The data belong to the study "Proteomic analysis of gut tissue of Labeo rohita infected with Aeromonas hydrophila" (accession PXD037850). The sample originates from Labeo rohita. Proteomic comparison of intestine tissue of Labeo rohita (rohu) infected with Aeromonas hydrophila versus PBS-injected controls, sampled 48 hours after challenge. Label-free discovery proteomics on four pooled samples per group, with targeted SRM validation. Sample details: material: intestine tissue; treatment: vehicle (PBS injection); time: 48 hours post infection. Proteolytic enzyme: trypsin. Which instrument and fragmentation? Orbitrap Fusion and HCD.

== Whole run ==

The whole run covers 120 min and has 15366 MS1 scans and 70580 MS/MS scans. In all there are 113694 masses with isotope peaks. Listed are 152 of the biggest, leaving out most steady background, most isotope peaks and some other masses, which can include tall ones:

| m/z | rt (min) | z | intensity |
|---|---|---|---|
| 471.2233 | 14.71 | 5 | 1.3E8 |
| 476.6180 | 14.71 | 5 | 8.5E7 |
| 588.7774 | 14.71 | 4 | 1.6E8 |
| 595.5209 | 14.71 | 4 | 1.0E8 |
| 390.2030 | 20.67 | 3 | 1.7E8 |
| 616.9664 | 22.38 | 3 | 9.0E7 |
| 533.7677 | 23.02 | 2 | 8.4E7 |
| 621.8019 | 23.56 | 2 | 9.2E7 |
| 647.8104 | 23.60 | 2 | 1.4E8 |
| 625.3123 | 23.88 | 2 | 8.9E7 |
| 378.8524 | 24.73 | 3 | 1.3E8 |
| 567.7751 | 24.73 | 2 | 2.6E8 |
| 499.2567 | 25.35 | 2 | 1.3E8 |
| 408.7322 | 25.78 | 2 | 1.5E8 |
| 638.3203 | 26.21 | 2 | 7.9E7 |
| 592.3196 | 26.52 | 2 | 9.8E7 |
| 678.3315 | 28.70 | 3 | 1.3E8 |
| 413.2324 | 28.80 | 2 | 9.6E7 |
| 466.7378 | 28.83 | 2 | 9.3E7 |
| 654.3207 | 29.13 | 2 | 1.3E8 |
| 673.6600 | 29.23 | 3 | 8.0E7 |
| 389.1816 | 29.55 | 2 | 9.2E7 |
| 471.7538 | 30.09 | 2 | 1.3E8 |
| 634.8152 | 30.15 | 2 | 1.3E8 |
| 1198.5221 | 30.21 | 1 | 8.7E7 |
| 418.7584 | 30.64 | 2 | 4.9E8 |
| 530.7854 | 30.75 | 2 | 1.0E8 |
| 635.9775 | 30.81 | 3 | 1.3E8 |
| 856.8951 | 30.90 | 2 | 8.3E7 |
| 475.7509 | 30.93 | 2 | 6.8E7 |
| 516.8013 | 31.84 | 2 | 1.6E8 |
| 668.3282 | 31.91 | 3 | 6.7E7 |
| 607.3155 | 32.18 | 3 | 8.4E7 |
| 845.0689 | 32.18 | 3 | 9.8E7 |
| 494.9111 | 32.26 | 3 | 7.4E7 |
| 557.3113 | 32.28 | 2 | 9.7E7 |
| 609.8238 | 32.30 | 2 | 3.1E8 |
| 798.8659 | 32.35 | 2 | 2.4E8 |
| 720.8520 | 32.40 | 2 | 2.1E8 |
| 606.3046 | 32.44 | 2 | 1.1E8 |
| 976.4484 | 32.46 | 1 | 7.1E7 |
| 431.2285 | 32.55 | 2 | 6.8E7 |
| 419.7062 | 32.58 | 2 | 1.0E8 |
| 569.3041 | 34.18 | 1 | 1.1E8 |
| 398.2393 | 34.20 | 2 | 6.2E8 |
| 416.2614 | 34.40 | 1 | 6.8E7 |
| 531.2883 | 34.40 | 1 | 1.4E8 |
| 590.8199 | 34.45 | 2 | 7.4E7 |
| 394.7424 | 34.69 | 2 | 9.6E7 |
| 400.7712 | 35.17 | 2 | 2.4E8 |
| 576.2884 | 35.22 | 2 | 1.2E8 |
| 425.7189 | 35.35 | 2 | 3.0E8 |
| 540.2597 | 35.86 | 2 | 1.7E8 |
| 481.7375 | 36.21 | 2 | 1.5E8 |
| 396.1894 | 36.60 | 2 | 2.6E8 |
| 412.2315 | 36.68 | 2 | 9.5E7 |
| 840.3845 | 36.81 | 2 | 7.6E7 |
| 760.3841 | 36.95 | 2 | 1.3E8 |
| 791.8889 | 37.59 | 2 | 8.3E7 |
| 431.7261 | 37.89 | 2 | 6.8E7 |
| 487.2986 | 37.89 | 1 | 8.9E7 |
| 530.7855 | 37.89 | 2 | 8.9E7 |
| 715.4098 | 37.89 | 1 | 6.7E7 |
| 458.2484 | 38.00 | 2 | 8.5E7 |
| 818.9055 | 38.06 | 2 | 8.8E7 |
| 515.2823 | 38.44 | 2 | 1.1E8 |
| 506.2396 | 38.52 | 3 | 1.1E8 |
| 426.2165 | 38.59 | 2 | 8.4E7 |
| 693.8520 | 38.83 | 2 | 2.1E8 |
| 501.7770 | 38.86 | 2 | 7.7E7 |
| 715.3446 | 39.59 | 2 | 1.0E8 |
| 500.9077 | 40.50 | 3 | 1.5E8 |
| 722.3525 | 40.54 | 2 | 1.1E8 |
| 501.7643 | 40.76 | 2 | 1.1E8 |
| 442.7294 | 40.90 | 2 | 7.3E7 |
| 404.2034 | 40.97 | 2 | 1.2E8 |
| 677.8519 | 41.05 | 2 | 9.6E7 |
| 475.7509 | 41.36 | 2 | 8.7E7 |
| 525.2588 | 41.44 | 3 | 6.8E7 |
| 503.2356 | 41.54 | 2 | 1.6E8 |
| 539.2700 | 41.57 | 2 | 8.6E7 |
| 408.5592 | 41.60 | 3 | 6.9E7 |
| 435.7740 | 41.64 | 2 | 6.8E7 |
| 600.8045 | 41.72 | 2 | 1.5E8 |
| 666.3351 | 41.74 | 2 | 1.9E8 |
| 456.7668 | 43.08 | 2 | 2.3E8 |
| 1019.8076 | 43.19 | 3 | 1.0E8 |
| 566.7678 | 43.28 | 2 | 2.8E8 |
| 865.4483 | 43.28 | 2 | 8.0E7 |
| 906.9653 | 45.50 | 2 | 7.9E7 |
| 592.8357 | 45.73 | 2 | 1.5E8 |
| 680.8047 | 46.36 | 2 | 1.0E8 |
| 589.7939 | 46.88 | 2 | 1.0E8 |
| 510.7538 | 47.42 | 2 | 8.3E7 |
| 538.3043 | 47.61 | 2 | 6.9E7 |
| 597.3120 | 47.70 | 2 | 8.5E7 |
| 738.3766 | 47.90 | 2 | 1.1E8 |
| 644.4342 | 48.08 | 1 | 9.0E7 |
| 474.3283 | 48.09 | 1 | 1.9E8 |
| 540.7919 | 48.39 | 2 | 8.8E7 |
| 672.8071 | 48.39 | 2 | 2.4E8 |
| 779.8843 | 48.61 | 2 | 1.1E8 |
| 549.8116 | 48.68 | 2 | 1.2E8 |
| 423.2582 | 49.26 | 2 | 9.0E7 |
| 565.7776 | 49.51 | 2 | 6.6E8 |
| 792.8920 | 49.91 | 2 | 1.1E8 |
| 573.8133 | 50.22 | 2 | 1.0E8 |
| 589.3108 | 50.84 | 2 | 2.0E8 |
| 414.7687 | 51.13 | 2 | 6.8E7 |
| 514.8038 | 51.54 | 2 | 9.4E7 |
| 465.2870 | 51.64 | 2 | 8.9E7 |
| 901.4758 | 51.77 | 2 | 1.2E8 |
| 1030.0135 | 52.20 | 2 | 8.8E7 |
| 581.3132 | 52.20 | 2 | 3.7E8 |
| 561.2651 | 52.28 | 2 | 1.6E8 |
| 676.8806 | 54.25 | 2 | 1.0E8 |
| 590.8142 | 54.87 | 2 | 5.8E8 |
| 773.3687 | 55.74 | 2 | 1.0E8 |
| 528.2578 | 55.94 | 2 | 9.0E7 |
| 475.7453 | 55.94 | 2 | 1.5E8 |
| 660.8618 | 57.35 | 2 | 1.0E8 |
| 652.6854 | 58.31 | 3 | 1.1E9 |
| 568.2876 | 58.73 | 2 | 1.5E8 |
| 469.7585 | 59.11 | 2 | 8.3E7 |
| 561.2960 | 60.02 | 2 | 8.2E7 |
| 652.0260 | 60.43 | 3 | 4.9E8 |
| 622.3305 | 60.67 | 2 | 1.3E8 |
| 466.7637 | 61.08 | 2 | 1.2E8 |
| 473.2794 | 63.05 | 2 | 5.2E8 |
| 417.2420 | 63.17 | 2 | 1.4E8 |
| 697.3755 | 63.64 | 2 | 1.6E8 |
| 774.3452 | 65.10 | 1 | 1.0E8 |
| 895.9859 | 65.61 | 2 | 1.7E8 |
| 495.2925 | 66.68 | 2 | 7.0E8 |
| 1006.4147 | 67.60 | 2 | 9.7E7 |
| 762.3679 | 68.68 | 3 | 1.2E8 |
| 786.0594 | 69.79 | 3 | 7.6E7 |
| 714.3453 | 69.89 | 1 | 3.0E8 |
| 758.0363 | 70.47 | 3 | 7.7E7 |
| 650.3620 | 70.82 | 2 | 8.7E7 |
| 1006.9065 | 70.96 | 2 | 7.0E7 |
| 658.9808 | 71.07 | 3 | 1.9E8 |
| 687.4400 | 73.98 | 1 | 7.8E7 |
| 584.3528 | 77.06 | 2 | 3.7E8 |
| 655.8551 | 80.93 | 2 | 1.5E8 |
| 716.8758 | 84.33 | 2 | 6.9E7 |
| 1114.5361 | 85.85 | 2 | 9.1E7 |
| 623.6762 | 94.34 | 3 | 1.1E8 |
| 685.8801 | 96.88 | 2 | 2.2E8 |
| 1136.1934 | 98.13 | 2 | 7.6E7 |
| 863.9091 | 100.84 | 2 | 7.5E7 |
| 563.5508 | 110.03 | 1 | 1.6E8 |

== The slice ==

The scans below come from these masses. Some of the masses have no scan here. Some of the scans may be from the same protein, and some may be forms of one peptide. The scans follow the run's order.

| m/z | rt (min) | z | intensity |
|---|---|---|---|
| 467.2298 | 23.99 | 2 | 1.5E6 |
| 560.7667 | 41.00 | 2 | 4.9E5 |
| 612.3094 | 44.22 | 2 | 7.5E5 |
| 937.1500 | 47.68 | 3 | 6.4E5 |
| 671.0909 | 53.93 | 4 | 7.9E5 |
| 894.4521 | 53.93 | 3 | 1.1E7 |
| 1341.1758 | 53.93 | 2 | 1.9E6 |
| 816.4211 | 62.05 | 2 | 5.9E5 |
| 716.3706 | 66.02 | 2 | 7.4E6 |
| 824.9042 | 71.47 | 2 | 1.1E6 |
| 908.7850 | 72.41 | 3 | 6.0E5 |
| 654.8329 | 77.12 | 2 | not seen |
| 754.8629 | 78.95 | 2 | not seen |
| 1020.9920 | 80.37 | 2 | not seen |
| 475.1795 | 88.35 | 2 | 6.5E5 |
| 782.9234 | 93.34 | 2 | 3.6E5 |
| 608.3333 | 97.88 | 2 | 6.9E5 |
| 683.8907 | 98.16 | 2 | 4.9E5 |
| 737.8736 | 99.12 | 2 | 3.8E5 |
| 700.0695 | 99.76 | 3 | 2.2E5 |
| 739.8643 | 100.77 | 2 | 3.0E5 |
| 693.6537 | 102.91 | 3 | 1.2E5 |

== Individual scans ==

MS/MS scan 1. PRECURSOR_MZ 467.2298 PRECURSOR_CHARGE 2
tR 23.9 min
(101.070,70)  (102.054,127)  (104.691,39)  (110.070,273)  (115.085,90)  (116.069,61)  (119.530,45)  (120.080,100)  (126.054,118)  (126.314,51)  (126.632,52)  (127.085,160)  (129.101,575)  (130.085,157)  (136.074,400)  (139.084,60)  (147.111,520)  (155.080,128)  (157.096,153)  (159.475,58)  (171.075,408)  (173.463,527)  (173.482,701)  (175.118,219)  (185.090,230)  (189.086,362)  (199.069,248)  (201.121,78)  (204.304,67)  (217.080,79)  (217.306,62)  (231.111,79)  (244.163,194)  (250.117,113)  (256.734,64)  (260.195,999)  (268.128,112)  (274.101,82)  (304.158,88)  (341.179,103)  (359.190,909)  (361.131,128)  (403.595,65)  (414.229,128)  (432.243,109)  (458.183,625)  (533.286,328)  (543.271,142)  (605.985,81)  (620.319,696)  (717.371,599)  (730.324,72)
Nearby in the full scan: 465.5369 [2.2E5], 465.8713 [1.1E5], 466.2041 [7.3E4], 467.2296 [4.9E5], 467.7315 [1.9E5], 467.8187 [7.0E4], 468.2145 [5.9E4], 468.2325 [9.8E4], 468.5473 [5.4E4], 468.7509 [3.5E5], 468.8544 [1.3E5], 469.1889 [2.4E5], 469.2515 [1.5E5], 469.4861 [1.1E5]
Peaks accounted for:
a_1: 102.054
y_1-H2O: 129.101
y_1-NH3: 130.085
y_1: 147.111
int. SP-CO: 157.096
int. SP: 185.090
a_2: 189.086
b_2-H2O: 199.069
b_2: 217.080
y_2: 260.195
int. TGD: 274.101
y_7²⁺: 359.190
int. STGD: 361.131
y_4-H2O: 414.229
y_4: 432.243
int. PSTGD: 458.183
y_5: 533.286
y_6: 620.319
y_7: 717.371
Peptide call: ESPSTGDIK (prob. 99%)
Protein: Large ribosomal subunit protein P2 (ROHU_009309, A0A498N7B5)

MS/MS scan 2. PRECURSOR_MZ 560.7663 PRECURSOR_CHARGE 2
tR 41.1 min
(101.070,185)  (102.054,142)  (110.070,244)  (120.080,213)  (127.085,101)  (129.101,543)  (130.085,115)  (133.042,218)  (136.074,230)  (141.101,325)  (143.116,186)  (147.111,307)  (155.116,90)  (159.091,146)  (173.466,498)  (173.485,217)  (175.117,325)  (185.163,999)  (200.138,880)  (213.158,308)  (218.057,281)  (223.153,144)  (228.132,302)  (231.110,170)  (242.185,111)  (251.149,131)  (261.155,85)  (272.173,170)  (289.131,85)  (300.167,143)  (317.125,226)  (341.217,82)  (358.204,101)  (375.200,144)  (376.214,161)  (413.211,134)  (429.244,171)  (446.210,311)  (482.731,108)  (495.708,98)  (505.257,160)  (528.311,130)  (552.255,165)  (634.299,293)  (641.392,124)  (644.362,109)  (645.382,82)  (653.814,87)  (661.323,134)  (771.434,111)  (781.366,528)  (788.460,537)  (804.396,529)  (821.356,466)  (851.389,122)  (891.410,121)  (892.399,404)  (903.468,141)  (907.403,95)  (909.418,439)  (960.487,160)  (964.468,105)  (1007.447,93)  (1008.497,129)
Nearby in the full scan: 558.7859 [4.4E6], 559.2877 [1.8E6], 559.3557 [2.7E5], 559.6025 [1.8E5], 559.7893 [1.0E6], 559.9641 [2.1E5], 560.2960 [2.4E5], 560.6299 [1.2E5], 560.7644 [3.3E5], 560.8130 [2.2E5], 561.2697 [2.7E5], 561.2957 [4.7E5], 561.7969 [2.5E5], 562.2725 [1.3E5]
Peaks accounted for:
immonium Q: 101.070
immonium E: 102.054
a_1: 133.042
y_1: 175.117
b_2: 218.057
a_3: 289.131
b_3: 317.125
y_5: 644.362
y_6: 804.396
y_7: 903.468
y_8: 960.487
Peptide call: C(cam)GVC(cam)EQVLR (prob. 90%)
Protein: NLR family CARD domain-containing protein 3 (H4Q32_018178, A0ABQ8LBP1)
Probable second peptide in the scan: LVQFEEQTK (2+, m/z 561.30): y_1 147.111, b_2 213.158, b_3 341.217, y_3 376.214, y_4 505.257, y_5 634.299, y_6 781.366, y_7 909.418

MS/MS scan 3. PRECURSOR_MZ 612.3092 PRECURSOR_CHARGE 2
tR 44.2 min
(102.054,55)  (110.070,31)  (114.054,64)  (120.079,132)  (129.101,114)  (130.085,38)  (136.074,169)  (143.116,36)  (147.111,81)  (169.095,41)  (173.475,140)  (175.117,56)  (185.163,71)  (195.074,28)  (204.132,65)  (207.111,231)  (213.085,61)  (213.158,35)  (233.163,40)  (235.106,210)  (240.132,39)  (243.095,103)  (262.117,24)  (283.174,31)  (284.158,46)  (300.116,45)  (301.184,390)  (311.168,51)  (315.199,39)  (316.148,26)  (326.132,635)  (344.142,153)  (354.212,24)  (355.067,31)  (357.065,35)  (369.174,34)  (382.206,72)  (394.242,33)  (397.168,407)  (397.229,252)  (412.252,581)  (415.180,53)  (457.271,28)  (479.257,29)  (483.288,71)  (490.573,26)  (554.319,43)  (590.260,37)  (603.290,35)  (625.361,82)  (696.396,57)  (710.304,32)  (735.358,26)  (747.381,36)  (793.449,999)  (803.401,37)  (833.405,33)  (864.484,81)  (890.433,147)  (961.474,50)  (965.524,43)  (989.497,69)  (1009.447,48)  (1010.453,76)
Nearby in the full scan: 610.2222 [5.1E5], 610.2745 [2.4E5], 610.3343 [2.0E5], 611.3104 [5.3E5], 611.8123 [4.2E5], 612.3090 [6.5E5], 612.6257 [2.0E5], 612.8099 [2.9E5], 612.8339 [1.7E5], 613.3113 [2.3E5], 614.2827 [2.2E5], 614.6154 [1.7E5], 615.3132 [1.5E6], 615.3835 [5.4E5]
Peaks accounted for:
y_1-H2O: 129.101
y_1-NH3: 130.085
immonium Y: 136.074
y_1: 147.111
y_2: 204.132
a_2: 207.111
b_2: 235.106
y_3-H2O: 283.174
y_3-NH3: 284.158
y_3: 301.184
int. GVPG: 311.168
y_5: 457.271
y_8: 803.401
y_9: 890.433
y_10: 989.497
Peptide call: AYVSSQMGVPGK (prob. 99%)
Protein: Eukaryotic translation initiation factor 3 subunit F (EIF3F, A0ABQ8N0W3)

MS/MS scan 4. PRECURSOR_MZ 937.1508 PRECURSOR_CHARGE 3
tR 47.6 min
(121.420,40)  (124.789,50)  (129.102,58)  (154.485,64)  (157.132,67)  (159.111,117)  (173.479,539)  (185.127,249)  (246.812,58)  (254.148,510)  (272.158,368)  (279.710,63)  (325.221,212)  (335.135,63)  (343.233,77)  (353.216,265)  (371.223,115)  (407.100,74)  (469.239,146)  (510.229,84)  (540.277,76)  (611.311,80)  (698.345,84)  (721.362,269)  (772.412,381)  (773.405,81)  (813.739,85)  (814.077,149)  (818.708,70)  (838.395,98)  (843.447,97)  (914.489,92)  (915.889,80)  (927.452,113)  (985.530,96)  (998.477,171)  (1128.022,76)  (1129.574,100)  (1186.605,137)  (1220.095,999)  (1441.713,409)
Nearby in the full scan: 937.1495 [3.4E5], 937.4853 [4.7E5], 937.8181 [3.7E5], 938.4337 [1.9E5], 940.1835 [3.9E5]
Peaks accounted for:
y_1-H2O: 129.102
a_2: 157.132
b_2: 185.127
b_3-H2O: 254.148
b_3: 272.158
a_4: 343.233
b_4-H2O: 353.216
b_4: 371.223
int. PSGGAV: 469.239
y_16²⁺: 721.362
y_7: 772.412
y_8: 843.447
y_9: 914.489
y_10: 985.530
y_12: 1129.574
y_13: 1186.605
y_29²⁺: 1220.095
y_16: 1441.713
Peptide call: LASVPSGGAVAASSAAAPSAGGSAAAPAAEEKK (prob. 90%)
Protein: Large ribosomal subunit protein P2 (ROHU_009309, A0A498N7B5)

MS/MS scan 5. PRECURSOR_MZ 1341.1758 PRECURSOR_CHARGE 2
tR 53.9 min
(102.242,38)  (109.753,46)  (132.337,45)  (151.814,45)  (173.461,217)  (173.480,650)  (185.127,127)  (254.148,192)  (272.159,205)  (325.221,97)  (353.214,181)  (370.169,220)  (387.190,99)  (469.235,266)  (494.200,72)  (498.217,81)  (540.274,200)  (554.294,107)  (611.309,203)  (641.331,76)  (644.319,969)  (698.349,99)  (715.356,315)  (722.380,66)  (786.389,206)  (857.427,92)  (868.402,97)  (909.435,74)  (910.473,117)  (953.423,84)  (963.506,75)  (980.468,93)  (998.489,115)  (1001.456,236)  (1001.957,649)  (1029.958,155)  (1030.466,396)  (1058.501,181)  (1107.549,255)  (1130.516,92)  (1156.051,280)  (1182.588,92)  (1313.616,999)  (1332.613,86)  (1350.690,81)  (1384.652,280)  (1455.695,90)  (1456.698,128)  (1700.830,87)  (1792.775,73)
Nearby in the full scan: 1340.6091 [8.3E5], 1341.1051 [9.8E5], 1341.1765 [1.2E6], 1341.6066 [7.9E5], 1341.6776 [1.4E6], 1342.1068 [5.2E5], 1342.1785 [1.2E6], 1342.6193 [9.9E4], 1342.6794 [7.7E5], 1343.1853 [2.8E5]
Relative to scan 4, the neutral mass is about 128.09 Da lighter. Recurring here: that scan's b_2 and b_3. Shifted by that mass: that scan's y_7 to 644.319 (y_6 here), y_8 to 715.356 (y_7 here), y_9 to 786.389 (y_8 here), y_10 to 857.427 (y_9 here), y_13 to 1058.501 (y_12 here).
Peaks accounted for:
b_2: 185.127
b_3-H2O: 254.148
b_3: 272.159
b_4-H2O: 353.214
int. PSGGA: 370.169
int. PSGGAV: 469.235
int. PAAEE: 498.217
y_6: 644.319
y_7: 715.356
b_9-H2O: 722.380
y_8: 786.389
y_9: 857.427
y_12: 1058.501
y_28²⁺: 1156.051
y_15: 1313.616
b_17-H2O: 1350.690
y_16: 1384.652
y_17: 1455.695
y_17 13C: 1456.698
Peptide call: LASVPSGGAVAASSAAAPSAGGSAAAPAAEEK (prob. 90%)
Protein: Large ribosomal subunit protein P2 (ROHU_009309, A0A498N7B5)

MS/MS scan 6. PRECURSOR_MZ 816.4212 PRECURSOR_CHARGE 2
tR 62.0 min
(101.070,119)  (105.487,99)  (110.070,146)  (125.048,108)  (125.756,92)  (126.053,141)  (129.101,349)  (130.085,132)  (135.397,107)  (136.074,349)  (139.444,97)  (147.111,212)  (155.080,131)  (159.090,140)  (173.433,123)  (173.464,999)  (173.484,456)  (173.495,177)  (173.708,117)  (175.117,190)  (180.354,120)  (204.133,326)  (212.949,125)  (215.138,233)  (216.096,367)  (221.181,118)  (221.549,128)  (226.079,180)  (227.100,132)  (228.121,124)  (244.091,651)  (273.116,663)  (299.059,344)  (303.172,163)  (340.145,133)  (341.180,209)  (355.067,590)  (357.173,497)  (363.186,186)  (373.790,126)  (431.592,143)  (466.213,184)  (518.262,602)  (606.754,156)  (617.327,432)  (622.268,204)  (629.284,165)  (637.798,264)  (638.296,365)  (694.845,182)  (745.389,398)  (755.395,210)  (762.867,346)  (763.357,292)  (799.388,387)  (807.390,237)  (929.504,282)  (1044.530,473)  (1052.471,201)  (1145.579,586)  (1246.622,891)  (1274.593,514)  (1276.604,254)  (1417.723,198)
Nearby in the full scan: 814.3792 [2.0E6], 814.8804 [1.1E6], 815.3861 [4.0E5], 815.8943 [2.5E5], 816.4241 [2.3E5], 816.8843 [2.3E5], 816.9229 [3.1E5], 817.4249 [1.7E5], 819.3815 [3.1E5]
Peaks accounted for:
immonium Q: 101.070
y_1: 175.117
b_2: 216.096
b_3: 273.116
y_3: 303.172
y_6: 518.262
y_7: 617.327
y_8: 745.389
y_10: 929.504
y_11: 1044.530
y_12: 1145.579
y_13: 1246.622
Peptide call: TNGLTTDLAQVGSAAGR (prob. 99%)
Protein: Eukaryotic translation initiation factor 3 subunit F (EIF3F, A0ABQ8N0W3)

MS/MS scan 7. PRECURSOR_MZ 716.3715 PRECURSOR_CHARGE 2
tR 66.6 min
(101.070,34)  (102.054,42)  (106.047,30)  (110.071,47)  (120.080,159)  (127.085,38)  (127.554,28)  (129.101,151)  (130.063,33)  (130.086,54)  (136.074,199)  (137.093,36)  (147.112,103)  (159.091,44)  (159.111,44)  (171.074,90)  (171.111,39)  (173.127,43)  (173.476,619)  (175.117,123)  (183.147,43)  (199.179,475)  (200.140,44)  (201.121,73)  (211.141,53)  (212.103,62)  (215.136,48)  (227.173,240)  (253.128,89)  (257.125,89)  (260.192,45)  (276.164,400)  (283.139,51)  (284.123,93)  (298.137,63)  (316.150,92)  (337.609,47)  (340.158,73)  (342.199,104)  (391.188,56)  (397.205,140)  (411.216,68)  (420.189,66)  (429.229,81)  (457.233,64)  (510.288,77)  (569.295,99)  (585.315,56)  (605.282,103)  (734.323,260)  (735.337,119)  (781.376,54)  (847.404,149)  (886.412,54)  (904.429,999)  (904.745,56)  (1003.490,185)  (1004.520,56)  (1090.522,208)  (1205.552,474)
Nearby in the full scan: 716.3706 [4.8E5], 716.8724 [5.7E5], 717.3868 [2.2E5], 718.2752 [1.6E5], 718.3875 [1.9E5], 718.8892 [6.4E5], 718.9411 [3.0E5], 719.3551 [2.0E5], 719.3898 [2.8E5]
Peaks accounted for:
immonium E: 102.054
int. GI: 171.111
y_1: 175.117
a_2: 199.179
b_2: 227.173
y_2: 276.164
int. LDS-H2O: 298.137
int. LDS: 316.150
b_3: 342.199
y_3: 391.188
b_4-H2O: 411.216
b_4: 429.229
b_5-H2O: 510.288
b_6: 585.315
y_5: 605.282
y_6: 734.323
y_7: 847.404
y_8-H2O: 886.412
y_8: 904.429
y_9: 1003.490
y_10: 1090.522
y_11: 1205.552
Peptide call: ILDSVGIEVDDTR (prob. 99%)
Protein: Large ribosomal subunit protein P2 (ROHU_009309, A0A498N7B5)

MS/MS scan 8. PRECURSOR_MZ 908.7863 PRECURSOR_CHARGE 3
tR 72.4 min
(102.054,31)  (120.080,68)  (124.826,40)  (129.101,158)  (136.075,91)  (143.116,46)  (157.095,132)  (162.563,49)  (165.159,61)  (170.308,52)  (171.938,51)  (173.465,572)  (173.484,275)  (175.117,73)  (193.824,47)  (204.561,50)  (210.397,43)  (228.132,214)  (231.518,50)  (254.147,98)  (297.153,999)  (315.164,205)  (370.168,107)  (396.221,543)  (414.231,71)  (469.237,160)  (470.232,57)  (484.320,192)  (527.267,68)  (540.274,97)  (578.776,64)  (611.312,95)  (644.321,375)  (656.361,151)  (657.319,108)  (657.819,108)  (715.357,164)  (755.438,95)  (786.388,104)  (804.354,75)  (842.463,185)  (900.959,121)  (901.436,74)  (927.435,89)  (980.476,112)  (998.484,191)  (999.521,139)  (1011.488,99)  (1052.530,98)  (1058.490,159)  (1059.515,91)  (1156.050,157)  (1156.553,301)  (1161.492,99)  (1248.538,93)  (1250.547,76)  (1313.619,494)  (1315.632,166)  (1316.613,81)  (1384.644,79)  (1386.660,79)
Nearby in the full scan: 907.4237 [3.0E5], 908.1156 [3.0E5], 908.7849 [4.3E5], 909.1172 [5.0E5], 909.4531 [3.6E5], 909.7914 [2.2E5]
Peaks accounted for:
immonium E: 102.054
a_1: 129.101
b_1: 157.095
b_2: 228.132
b_3-H2O: 297.153
b_3: 315.164
int. PSGGA: 370.168
b_4-H2O: 396.221
b_4: 414.231
int. PSGGAV: 469.237
y_6: 644.321
y_15²⁺: 657.319
y_15²⁺ 13C: 657.819
y_7: 715.357
y_8: 786.388
y_10-NH3: 927.435
y_24-NH3²⁺: 998.484
y_12: 1058.490
y_28²⁺: 1156.050
y_28²⁺ 13C: 1156.553
y_15: 1313.619
y_16: 1384.644
Peptide call: (carb)-LASVPSGGAVAASSAAAPSAGGSAAAPAAEEK (prob. 40%); anything else (prob. 60%)
Protein: Large ribosomal subunit protein P2 (ROHU_009309, A0A498N7B5), if the peptide is right

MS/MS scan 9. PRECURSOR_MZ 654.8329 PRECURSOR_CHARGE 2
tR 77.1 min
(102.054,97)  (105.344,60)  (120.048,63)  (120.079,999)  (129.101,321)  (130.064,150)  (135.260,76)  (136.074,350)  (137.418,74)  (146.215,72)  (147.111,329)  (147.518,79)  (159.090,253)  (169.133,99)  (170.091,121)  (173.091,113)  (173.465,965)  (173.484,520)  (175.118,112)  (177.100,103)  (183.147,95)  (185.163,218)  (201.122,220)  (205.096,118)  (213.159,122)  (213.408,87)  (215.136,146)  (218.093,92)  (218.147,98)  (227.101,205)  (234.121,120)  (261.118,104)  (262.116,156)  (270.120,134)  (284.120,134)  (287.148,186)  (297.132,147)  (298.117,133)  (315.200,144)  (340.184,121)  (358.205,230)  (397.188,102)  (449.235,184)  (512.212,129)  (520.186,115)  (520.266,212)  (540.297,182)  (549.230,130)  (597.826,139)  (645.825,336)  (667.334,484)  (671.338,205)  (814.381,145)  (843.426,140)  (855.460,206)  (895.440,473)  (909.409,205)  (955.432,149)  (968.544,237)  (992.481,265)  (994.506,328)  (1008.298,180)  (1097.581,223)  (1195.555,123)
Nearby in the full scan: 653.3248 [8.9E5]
Peaks accounted for:
immonium F: 120.079
y_1-H2O: 129.101
y_1: 147.111
immonium W: 159.090
y_2-NH3: 201.122
y_2: 218.147
a_2: 287.148
b_2-H2O: 297.132
b_2-NH3: 298.117
y_5: 449.235
b_4-NH3: 512.212
y_6: 520.266
parent-H2O²⁺: 645.825
y_7: 667.334
y_9: 895.440
y_10: 994.506
Peptide call: QWVDIFASSGAK (prob. 98%)
Protein: Alpha-L-fucosidase (ROHU_015258, A0A498NQ43)
Probable second peptide in the scan: IPELAINPLGDR (2+, m/z 654.37): y_1 175.118, b_3 340.184, y_6 671.338, y_8 855.460, y_9 968.544, y_10 1097.581

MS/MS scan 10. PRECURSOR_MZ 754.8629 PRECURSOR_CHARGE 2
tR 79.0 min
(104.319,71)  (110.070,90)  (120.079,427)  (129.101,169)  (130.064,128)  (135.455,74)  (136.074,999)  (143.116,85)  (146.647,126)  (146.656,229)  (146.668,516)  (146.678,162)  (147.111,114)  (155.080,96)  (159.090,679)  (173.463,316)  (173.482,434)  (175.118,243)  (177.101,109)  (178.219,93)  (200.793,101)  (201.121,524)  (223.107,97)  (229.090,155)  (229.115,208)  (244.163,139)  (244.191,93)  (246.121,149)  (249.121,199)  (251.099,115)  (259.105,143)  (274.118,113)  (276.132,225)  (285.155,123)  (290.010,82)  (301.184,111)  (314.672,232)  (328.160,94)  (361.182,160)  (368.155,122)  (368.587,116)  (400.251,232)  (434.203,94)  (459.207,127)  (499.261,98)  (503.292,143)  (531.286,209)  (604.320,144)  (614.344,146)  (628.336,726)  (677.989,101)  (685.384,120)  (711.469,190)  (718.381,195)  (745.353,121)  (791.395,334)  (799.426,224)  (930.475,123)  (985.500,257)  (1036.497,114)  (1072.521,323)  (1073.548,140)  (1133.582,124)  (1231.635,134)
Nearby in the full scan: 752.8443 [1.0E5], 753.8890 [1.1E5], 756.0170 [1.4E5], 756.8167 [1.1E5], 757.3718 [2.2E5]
Peaks accounted for:
y_1-H2O: 129.101
immonium Y: 136.074
y_1: 147.111
immonium W: 159.090
a_2: 223.107
y_2: 244.163
b_2: 251.099
int. NAV: 285.155
y_3: 301.184
y_4: 400.251
y_6: 614.344
y_7: 685.384
y_8: 799.426
y_9: 985.500
y_10: 1072.521
Peptide call: YSWSWNAVDVGPK (prob. 99%)
Protein: Alpha-L-fucosidase (ROHU_015258, A0A498NQ43)

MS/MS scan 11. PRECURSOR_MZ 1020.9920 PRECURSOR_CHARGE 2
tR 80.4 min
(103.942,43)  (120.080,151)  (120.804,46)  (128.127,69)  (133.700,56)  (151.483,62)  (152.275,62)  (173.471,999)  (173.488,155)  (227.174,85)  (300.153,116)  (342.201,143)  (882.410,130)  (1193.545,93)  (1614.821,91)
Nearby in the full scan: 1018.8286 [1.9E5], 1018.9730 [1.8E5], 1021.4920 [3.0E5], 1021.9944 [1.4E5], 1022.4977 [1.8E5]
Peaks accounted for:
immonium F: 120.080
b_2: 227.174
int. LDA: 300.153
b_3: 342.201
y_8: 882.410
Peptide call: LLDAFEEQNVDAYTDAVK (prob. 60%); anything else (prob. 40%)
Protein: Alpha-soluble NSF attachment protein (H4Q32_014266, A0ABQ8LTC5), if the peptide is right

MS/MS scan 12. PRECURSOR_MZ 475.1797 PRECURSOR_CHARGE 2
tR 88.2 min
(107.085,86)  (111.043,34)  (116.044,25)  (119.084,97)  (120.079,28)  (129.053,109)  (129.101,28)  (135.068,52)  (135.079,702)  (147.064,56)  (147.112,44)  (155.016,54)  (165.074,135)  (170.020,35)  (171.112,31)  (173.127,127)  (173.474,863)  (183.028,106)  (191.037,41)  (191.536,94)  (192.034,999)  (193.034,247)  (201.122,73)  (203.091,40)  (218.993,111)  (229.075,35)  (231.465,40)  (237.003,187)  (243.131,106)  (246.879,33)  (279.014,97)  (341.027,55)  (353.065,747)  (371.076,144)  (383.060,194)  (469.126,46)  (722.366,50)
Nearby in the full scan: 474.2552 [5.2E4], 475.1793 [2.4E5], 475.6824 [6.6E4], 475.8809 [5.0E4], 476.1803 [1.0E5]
Peaks accounted for: -
Peptide call: no confident match

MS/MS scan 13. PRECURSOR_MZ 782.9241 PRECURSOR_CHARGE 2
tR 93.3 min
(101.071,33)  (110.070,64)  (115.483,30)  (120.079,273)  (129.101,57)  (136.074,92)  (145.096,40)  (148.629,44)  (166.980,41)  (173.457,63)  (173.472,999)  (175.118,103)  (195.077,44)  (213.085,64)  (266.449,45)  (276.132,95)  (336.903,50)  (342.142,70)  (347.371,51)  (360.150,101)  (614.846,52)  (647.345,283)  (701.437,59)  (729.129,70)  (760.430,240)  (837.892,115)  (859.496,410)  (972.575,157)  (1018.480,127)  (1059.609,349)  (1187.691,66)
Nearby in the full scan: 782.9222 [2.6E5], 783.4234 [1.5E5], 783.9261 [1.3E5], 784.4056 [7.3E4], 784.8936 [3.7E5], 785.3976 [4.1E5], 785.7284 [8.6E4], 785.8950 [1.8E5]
Peaks accounted for:
immonium Q: 101.071
immonium F: 120.079
y_1: 175.118
b_2-H2O: 213.085
int. FQ: 276.132
b_3-H2O: 360.150
y_5: 647.345
y_6: 760.430
y_7: 859.496
y_8: 972.575
y_9: 1059.609
Peptide call: ETFQSIVLPVFER (prob. 99%)
Protein: Enhancer of mRNA-decapping protein 4 (ROHU_026349, A0A498MLW3)

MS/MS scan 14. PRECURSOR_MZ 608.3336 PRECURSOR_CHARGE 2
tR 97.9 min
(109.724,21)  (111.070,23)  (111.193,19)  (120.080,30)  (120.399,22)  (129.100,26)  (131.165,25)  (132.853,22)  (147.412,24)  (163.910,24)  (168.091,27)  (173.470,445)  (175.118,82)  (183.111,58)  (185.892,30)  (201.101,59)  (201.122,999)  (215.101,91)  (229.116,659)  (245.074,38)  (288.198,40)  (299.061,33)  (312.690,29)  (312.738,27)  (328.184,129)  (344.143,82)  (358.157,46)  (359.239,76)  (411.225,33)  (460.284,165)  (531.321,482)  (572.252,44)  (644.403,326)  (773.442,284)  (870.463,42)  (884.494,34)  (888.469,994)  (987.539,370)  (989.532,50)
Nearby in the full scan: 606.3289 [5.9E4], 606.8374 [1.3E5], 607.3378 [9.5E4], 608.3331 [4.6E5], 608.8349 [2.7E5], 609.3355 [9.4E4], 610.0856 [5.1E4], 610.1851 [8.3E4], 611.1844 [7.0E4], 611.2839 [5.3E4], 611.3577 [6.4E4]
Peaks accounted for:
y_1: 175.118
a_2: 201.122
int. VD: 215.101
b_2: 229.116
int. DE: 245.074
y_2: 288.198
b_3: 328.184
int. VDE: 344.143
int. DEL: 358.157
y_3: 359.239
y_4: 460.284
y_5: 531.321
b_5: 572.252
y_6: 644.403
y_7: 773.442
y_8-H2O: 870.463
y_8: 888.469
y_9: 987.539
Peptide call: DLVDELATALR (prob. 99%)
Protein: Alpha-L-fucosidase (ROHU_015258, A0A498NQ43)

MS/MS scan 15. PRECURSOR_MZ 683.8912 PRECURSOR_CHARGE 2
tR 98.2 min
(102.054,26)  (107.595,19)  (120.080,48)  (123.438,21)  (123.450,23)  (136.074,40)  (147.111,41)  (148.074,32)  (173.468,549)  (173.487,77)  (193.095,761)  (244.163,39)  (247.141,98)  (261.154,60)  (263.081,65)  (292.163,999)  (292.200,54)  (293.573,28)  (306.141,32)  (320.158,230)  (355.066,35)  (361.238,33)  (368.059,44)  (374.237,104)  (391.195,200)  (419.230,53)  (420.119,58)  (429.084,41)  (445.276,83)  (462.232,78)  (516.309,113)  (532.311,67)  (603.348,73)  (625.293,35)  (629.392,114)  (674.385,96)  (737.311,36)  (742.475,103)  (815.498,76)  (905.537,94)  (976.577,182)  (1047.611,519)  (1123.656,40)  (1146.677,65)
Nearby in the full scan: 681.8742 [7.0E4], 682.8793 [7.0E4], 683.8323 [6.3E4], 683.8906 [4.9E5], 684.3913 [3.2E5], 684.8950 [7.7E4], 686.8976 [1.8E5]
Peaks accounted for:
immonium Y: 136.074
y_1: 147.111
a_1: 193.095
y_3: 261.154
a_2: 292.163
int. AAY: 306.141
b_2: 320.158
y_4: 374.237
b_3: 391.195
y_5: 445.276
b_4: 462.232
y_6: 516.309
b_5: 625.293
y_7: 629.392
y_8: 742.475
y_9: 905.537
y_10: 976.577
y_11: 1047.611
y_12: 1146.677
Peptide call: (cam)-YVAAYLLAALGGK (prob. 85%); anything else (prob. 15%)
Protein: Large ribosomal subunit protein P2 (ROHU_009309, A0A498N7B5)

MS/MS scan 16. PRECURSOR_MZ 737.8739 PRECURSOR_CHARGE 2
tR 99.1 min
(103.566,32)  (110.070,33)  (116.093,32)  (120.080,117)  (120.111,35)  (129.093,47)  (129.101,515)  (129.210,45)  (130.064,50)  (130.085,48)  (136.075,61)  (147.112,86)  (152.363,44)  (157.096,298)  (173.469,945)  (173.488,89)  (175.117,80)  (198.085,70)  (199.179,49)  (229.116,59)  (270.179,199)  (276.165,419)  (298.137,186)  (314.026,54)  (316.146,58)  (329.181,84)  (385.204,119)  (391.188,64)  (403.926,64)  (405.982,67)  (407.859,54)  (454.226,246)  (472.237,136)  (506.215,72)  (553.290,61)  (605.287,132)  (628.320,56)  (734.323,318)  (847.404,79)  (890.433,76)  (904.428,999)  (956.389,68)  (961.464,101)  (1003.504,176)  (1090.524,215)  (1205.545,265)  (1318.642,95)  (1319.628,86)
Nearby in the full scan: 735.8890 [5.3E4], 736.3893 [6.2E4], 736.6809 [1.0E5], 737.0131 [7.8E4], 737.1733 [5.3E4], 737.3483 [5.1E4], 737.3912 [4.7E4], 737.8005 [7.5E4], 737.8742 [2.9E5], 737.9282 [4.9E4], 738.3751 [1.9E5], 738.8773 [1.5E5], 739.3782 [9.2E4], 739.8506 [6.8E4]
Compared with scan 7, this peptide measures about 43.00 Da heavier. Recurring here: that scan's y_3, y_5, y_6, y_7, y_8, y_9, y_10 and y_11. Shifted by that mass: that scan's b_2 to 270.179, b_3 to 385.204, b_4 to 472.237, b_6 to 628.320.
Peaks accounted for:
a_1: 129.101
b_1: 157.096
y_1: 175.117
int. LD: 229.116
b_2: 270.179
y_2: 276.165
int. LDS-H2O: 298.137
int. LDS: 316.146
b_3: 385.204
y_3: 391.188
b_4-H2O: 454.226
b_4: 472.237
y_4: 506.215
b_5-H2O: 553.290
y_5: 605.287
b_6: 628.320
y_6: 734.323
y_7: 847.404
y_8: 904.428
y_9: 1003.504
y_10: 1090.524
y_11: 1205.545
y_12: 1318.642
Peptide call: (carb)-ILDSVGIEVDDTR (prob. 90%)
Protein: Large ribosomal subunit protein P2 (ROHU_009309, A0A498N7B5)

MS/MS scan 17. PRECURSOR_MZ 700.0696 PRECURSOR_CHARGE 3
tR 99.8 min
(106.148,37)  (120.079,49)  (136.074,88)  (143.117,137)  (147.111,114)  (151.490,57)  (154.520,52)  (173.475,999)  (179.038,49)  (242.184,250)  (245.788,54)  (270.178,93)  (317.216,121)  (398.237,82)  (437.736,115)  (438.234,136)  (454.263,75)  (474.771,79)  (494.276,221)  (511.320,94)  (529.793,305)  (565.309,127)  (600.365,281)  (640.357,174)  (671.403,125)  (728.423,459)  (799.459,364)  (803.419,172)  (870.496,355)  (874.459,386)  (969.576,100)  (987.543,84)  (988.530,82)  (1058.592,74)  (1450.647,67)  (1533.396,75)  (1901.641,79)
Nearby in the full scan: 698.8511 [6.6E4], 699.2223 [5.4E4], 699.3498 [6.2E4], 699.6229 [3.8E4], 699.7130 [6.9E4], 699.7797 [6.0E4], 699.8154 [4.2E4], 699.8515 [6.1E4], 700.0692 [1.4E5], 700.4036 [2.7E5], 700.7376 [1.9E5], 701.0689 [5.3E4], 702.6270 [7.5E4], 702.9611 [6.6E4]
Peaks accounted for:
immonium Y: 136.074
a_1: 143.117
y_1: 147.111
a_2: 242.184
b_2: 270.178
y_3: 317.216
b_3: 398.237
int. PSVGI: 454.263
b_4: 511.320
y_6: 600.365
b_5: 640.357
y_7: 671.403
y_8: 728.423
y_9: 799.459
b_6: 803.419
y_10: 870.496
b_7: 874.459
b_8: 987.543
Peptide call: (cam)-LVQIEYALAAVAAGAPSVGIK (prob. 60%); anything else (prob. 40%)
Protein: ATPase family AAA domain-containing protein 2 (ROHU_036856, A0A498MTZ4), if the peptide is right

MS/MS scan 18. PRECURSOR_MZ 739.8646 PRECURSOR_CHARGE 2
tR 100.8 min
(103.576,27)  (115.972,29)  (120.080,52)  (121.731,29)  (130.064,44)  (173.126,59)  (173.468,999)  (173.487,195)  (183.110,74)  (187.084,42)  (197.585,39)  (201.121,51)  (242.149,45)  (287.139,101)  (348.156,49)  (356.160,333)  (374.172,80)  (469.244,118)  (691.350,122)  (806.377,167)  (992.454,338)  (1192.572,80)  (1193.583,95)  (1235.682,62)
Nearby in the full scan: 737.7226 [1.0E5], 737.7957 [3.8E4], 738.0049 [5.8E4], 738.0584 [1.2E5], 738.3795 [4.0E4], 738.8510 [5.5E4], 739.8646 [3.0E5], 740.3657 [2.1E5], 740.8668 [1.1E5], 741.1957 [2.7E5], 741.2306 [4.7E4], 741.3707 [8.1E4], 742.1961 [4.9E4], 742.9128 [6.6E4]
Peaks accounted for:
int. IS-CO: 173.126
int. IS-H2O: 183.110
int. IS: 201.121
int. LQ: 242.149
b_2: 287.139
b_3-H2O: 356.160
b_3: 374.172
b_4-H2O: 469.244
y_6: 691.350
y_7: 806.377
y_8: 992.454
y_10: 1192.572
y_10 13C: 1193.583
Peptide call: (ac)-MISLWDSSLQEK (prob. 90%)
Protein: Receptor-transporting 3-like protein (ROHU_009589, A0A498LYH3)

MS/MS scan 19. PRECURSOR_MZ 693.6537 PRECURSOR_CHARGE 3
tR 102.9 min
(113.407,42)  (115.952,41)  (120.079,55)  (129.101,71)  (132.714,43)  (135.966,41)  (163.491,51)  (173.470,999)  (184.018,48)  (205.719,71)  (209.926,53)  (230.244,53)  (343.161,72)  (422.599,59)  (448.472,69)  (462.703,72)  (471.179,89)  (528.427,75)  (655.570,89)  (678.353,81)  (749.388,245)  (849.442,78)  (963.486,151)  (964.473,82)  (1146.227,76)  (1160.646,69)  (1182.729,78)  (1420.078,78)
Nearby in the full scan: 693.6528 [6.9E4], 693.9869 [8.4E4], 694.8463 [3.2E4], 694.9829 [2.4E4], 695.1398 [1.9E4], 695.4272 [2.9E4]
Peaks accounted for: -
Peptide call: not identified

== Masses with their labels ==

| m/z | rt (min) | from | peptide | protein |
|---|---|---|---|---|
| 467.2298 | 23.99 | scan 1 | ESPSTGDIK | Large ribosomal subunit protein P2 (A0A498N7B5) |
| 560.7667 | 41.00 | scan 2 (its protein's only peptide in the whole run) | C(cam)GVC(cam)EQVLR | NLR family CARD domain-containing protein 3 (A0ABQ8LBP1) (rests on one peptide) |
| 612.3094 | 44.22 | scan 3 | AYVSSQMGVPGK | EIF3F |
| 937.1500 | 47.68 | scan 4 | LASVPSGGAVAASSAAAPSAGGSAAAPAAEEKK | Large ribosomal subunit protein P2 (A0A498N7B5) |
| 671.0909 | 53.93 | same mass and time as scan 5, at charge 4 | LASVPSGGAVAASSAAAPSAGGSAAAPAAEEK | Large ribosomal subunit protein P2 (A0A498N7B5) |
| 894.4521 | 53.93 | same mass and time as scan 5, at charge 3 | LASVPSGGAVAASSAAAPSAGGSAAAPAAEEK | Large ribosomal subunit protein P2 (A0A498N7B5) |
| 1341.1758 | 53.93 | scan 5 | LASVPSGGAVAASSAAAPSAGGSAAAPAAEEK | Large ribosomal subunit protein P2 (A0A498N7B5) |
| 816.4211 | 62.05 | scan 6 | TNGLTTDLAQVGSAAGR | EIF3F |
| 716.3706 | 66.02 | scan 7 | ILDSVGIEVDDTR | Large ribosomal subunit protein P2 (A0A498N7B5) |
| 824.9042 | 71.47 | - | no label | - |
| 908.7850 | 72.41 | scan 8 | (carb)-LASVPSGGAVAASSAAAPSAGGSAAAPAAEEK (only a guess) | Large ribosomal subunit protein P2 (A0A498N7B5), if the peptide is right |
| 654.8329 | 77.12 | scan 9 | QWVDIFASSGAK | Alpha-L-fucosidase (A0A498NQ43) |
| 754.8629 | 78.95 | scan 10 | YSWSWNAVDVGPK | Alpha-L-fucosidase (A0A498NQ43) |
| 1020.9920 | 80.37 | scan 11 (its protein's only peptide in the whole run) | LLDAFEEQNVDAYTDAVK (uncertain) | Alpha-soluble NSF attachment protein (A0ABQ8LTC5), if the peptide is right (rests on one peptide) |
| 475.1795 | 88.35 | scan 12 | no label | - |
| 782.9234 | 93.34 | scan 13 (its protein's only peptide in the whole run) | ETFQSIVLPVFER | Enhancer of mRNA-decapping protein 4 (A0A498MLW3) (rests on one peptide) |
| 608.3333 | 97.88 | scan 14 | DLVDELATALR | Alpha-L-fucosidase (A0A498NQ43) |
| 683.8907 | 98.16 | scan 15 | (cam)-YVAAYLLAALGGK | Large ribosomal subunit protein P2 (A0A498N7B5) |
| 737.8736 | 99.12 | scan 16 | (carb)-ILDSVGIEVDDTR | Large ribosomal subunit protein P2 (A0A498N7B5) |
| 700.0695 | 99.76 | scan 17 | (cam)-LVQIEYALAAVAAGAPSVGIK (uncertain) | ATPase family AAA domain-containing protein 2 (A0A498MTZ4), if the peptide is right |
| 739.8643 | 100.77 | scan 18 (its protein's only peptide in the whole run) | (ac)-MISLWDSSLQEK | Receptor-transporting 3-like protein (A0A498LYH3) (rests on one peptide) |
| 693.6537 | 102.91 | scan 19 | no label | - |

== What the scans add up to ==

- Scans 1, 4, 5, 7, 15 and 16: 5 peptides of Large ribosomal subunit protein P2 (ROHU_009309, A0A498N7B5). These scans cover residues 26-47, 49-61 and 85-117 of its 137 residues. Scan 8 may belong here too.
- Scans 3 and 6: 2 peptides of Eukaryotic translation initiation factor 3 subunit F (EIF3F, A0ABQ8N0W3). These scans cover residues 112-123 and 159-175 of its 711 residues.
- Scans 9, 10 and 14: 3 peptides of Alpha-L-fucosidase (ROHU_015258, A0A498NQ43). These scans cover residues 103-114, 133-145 and 147-157 of its 453 residues.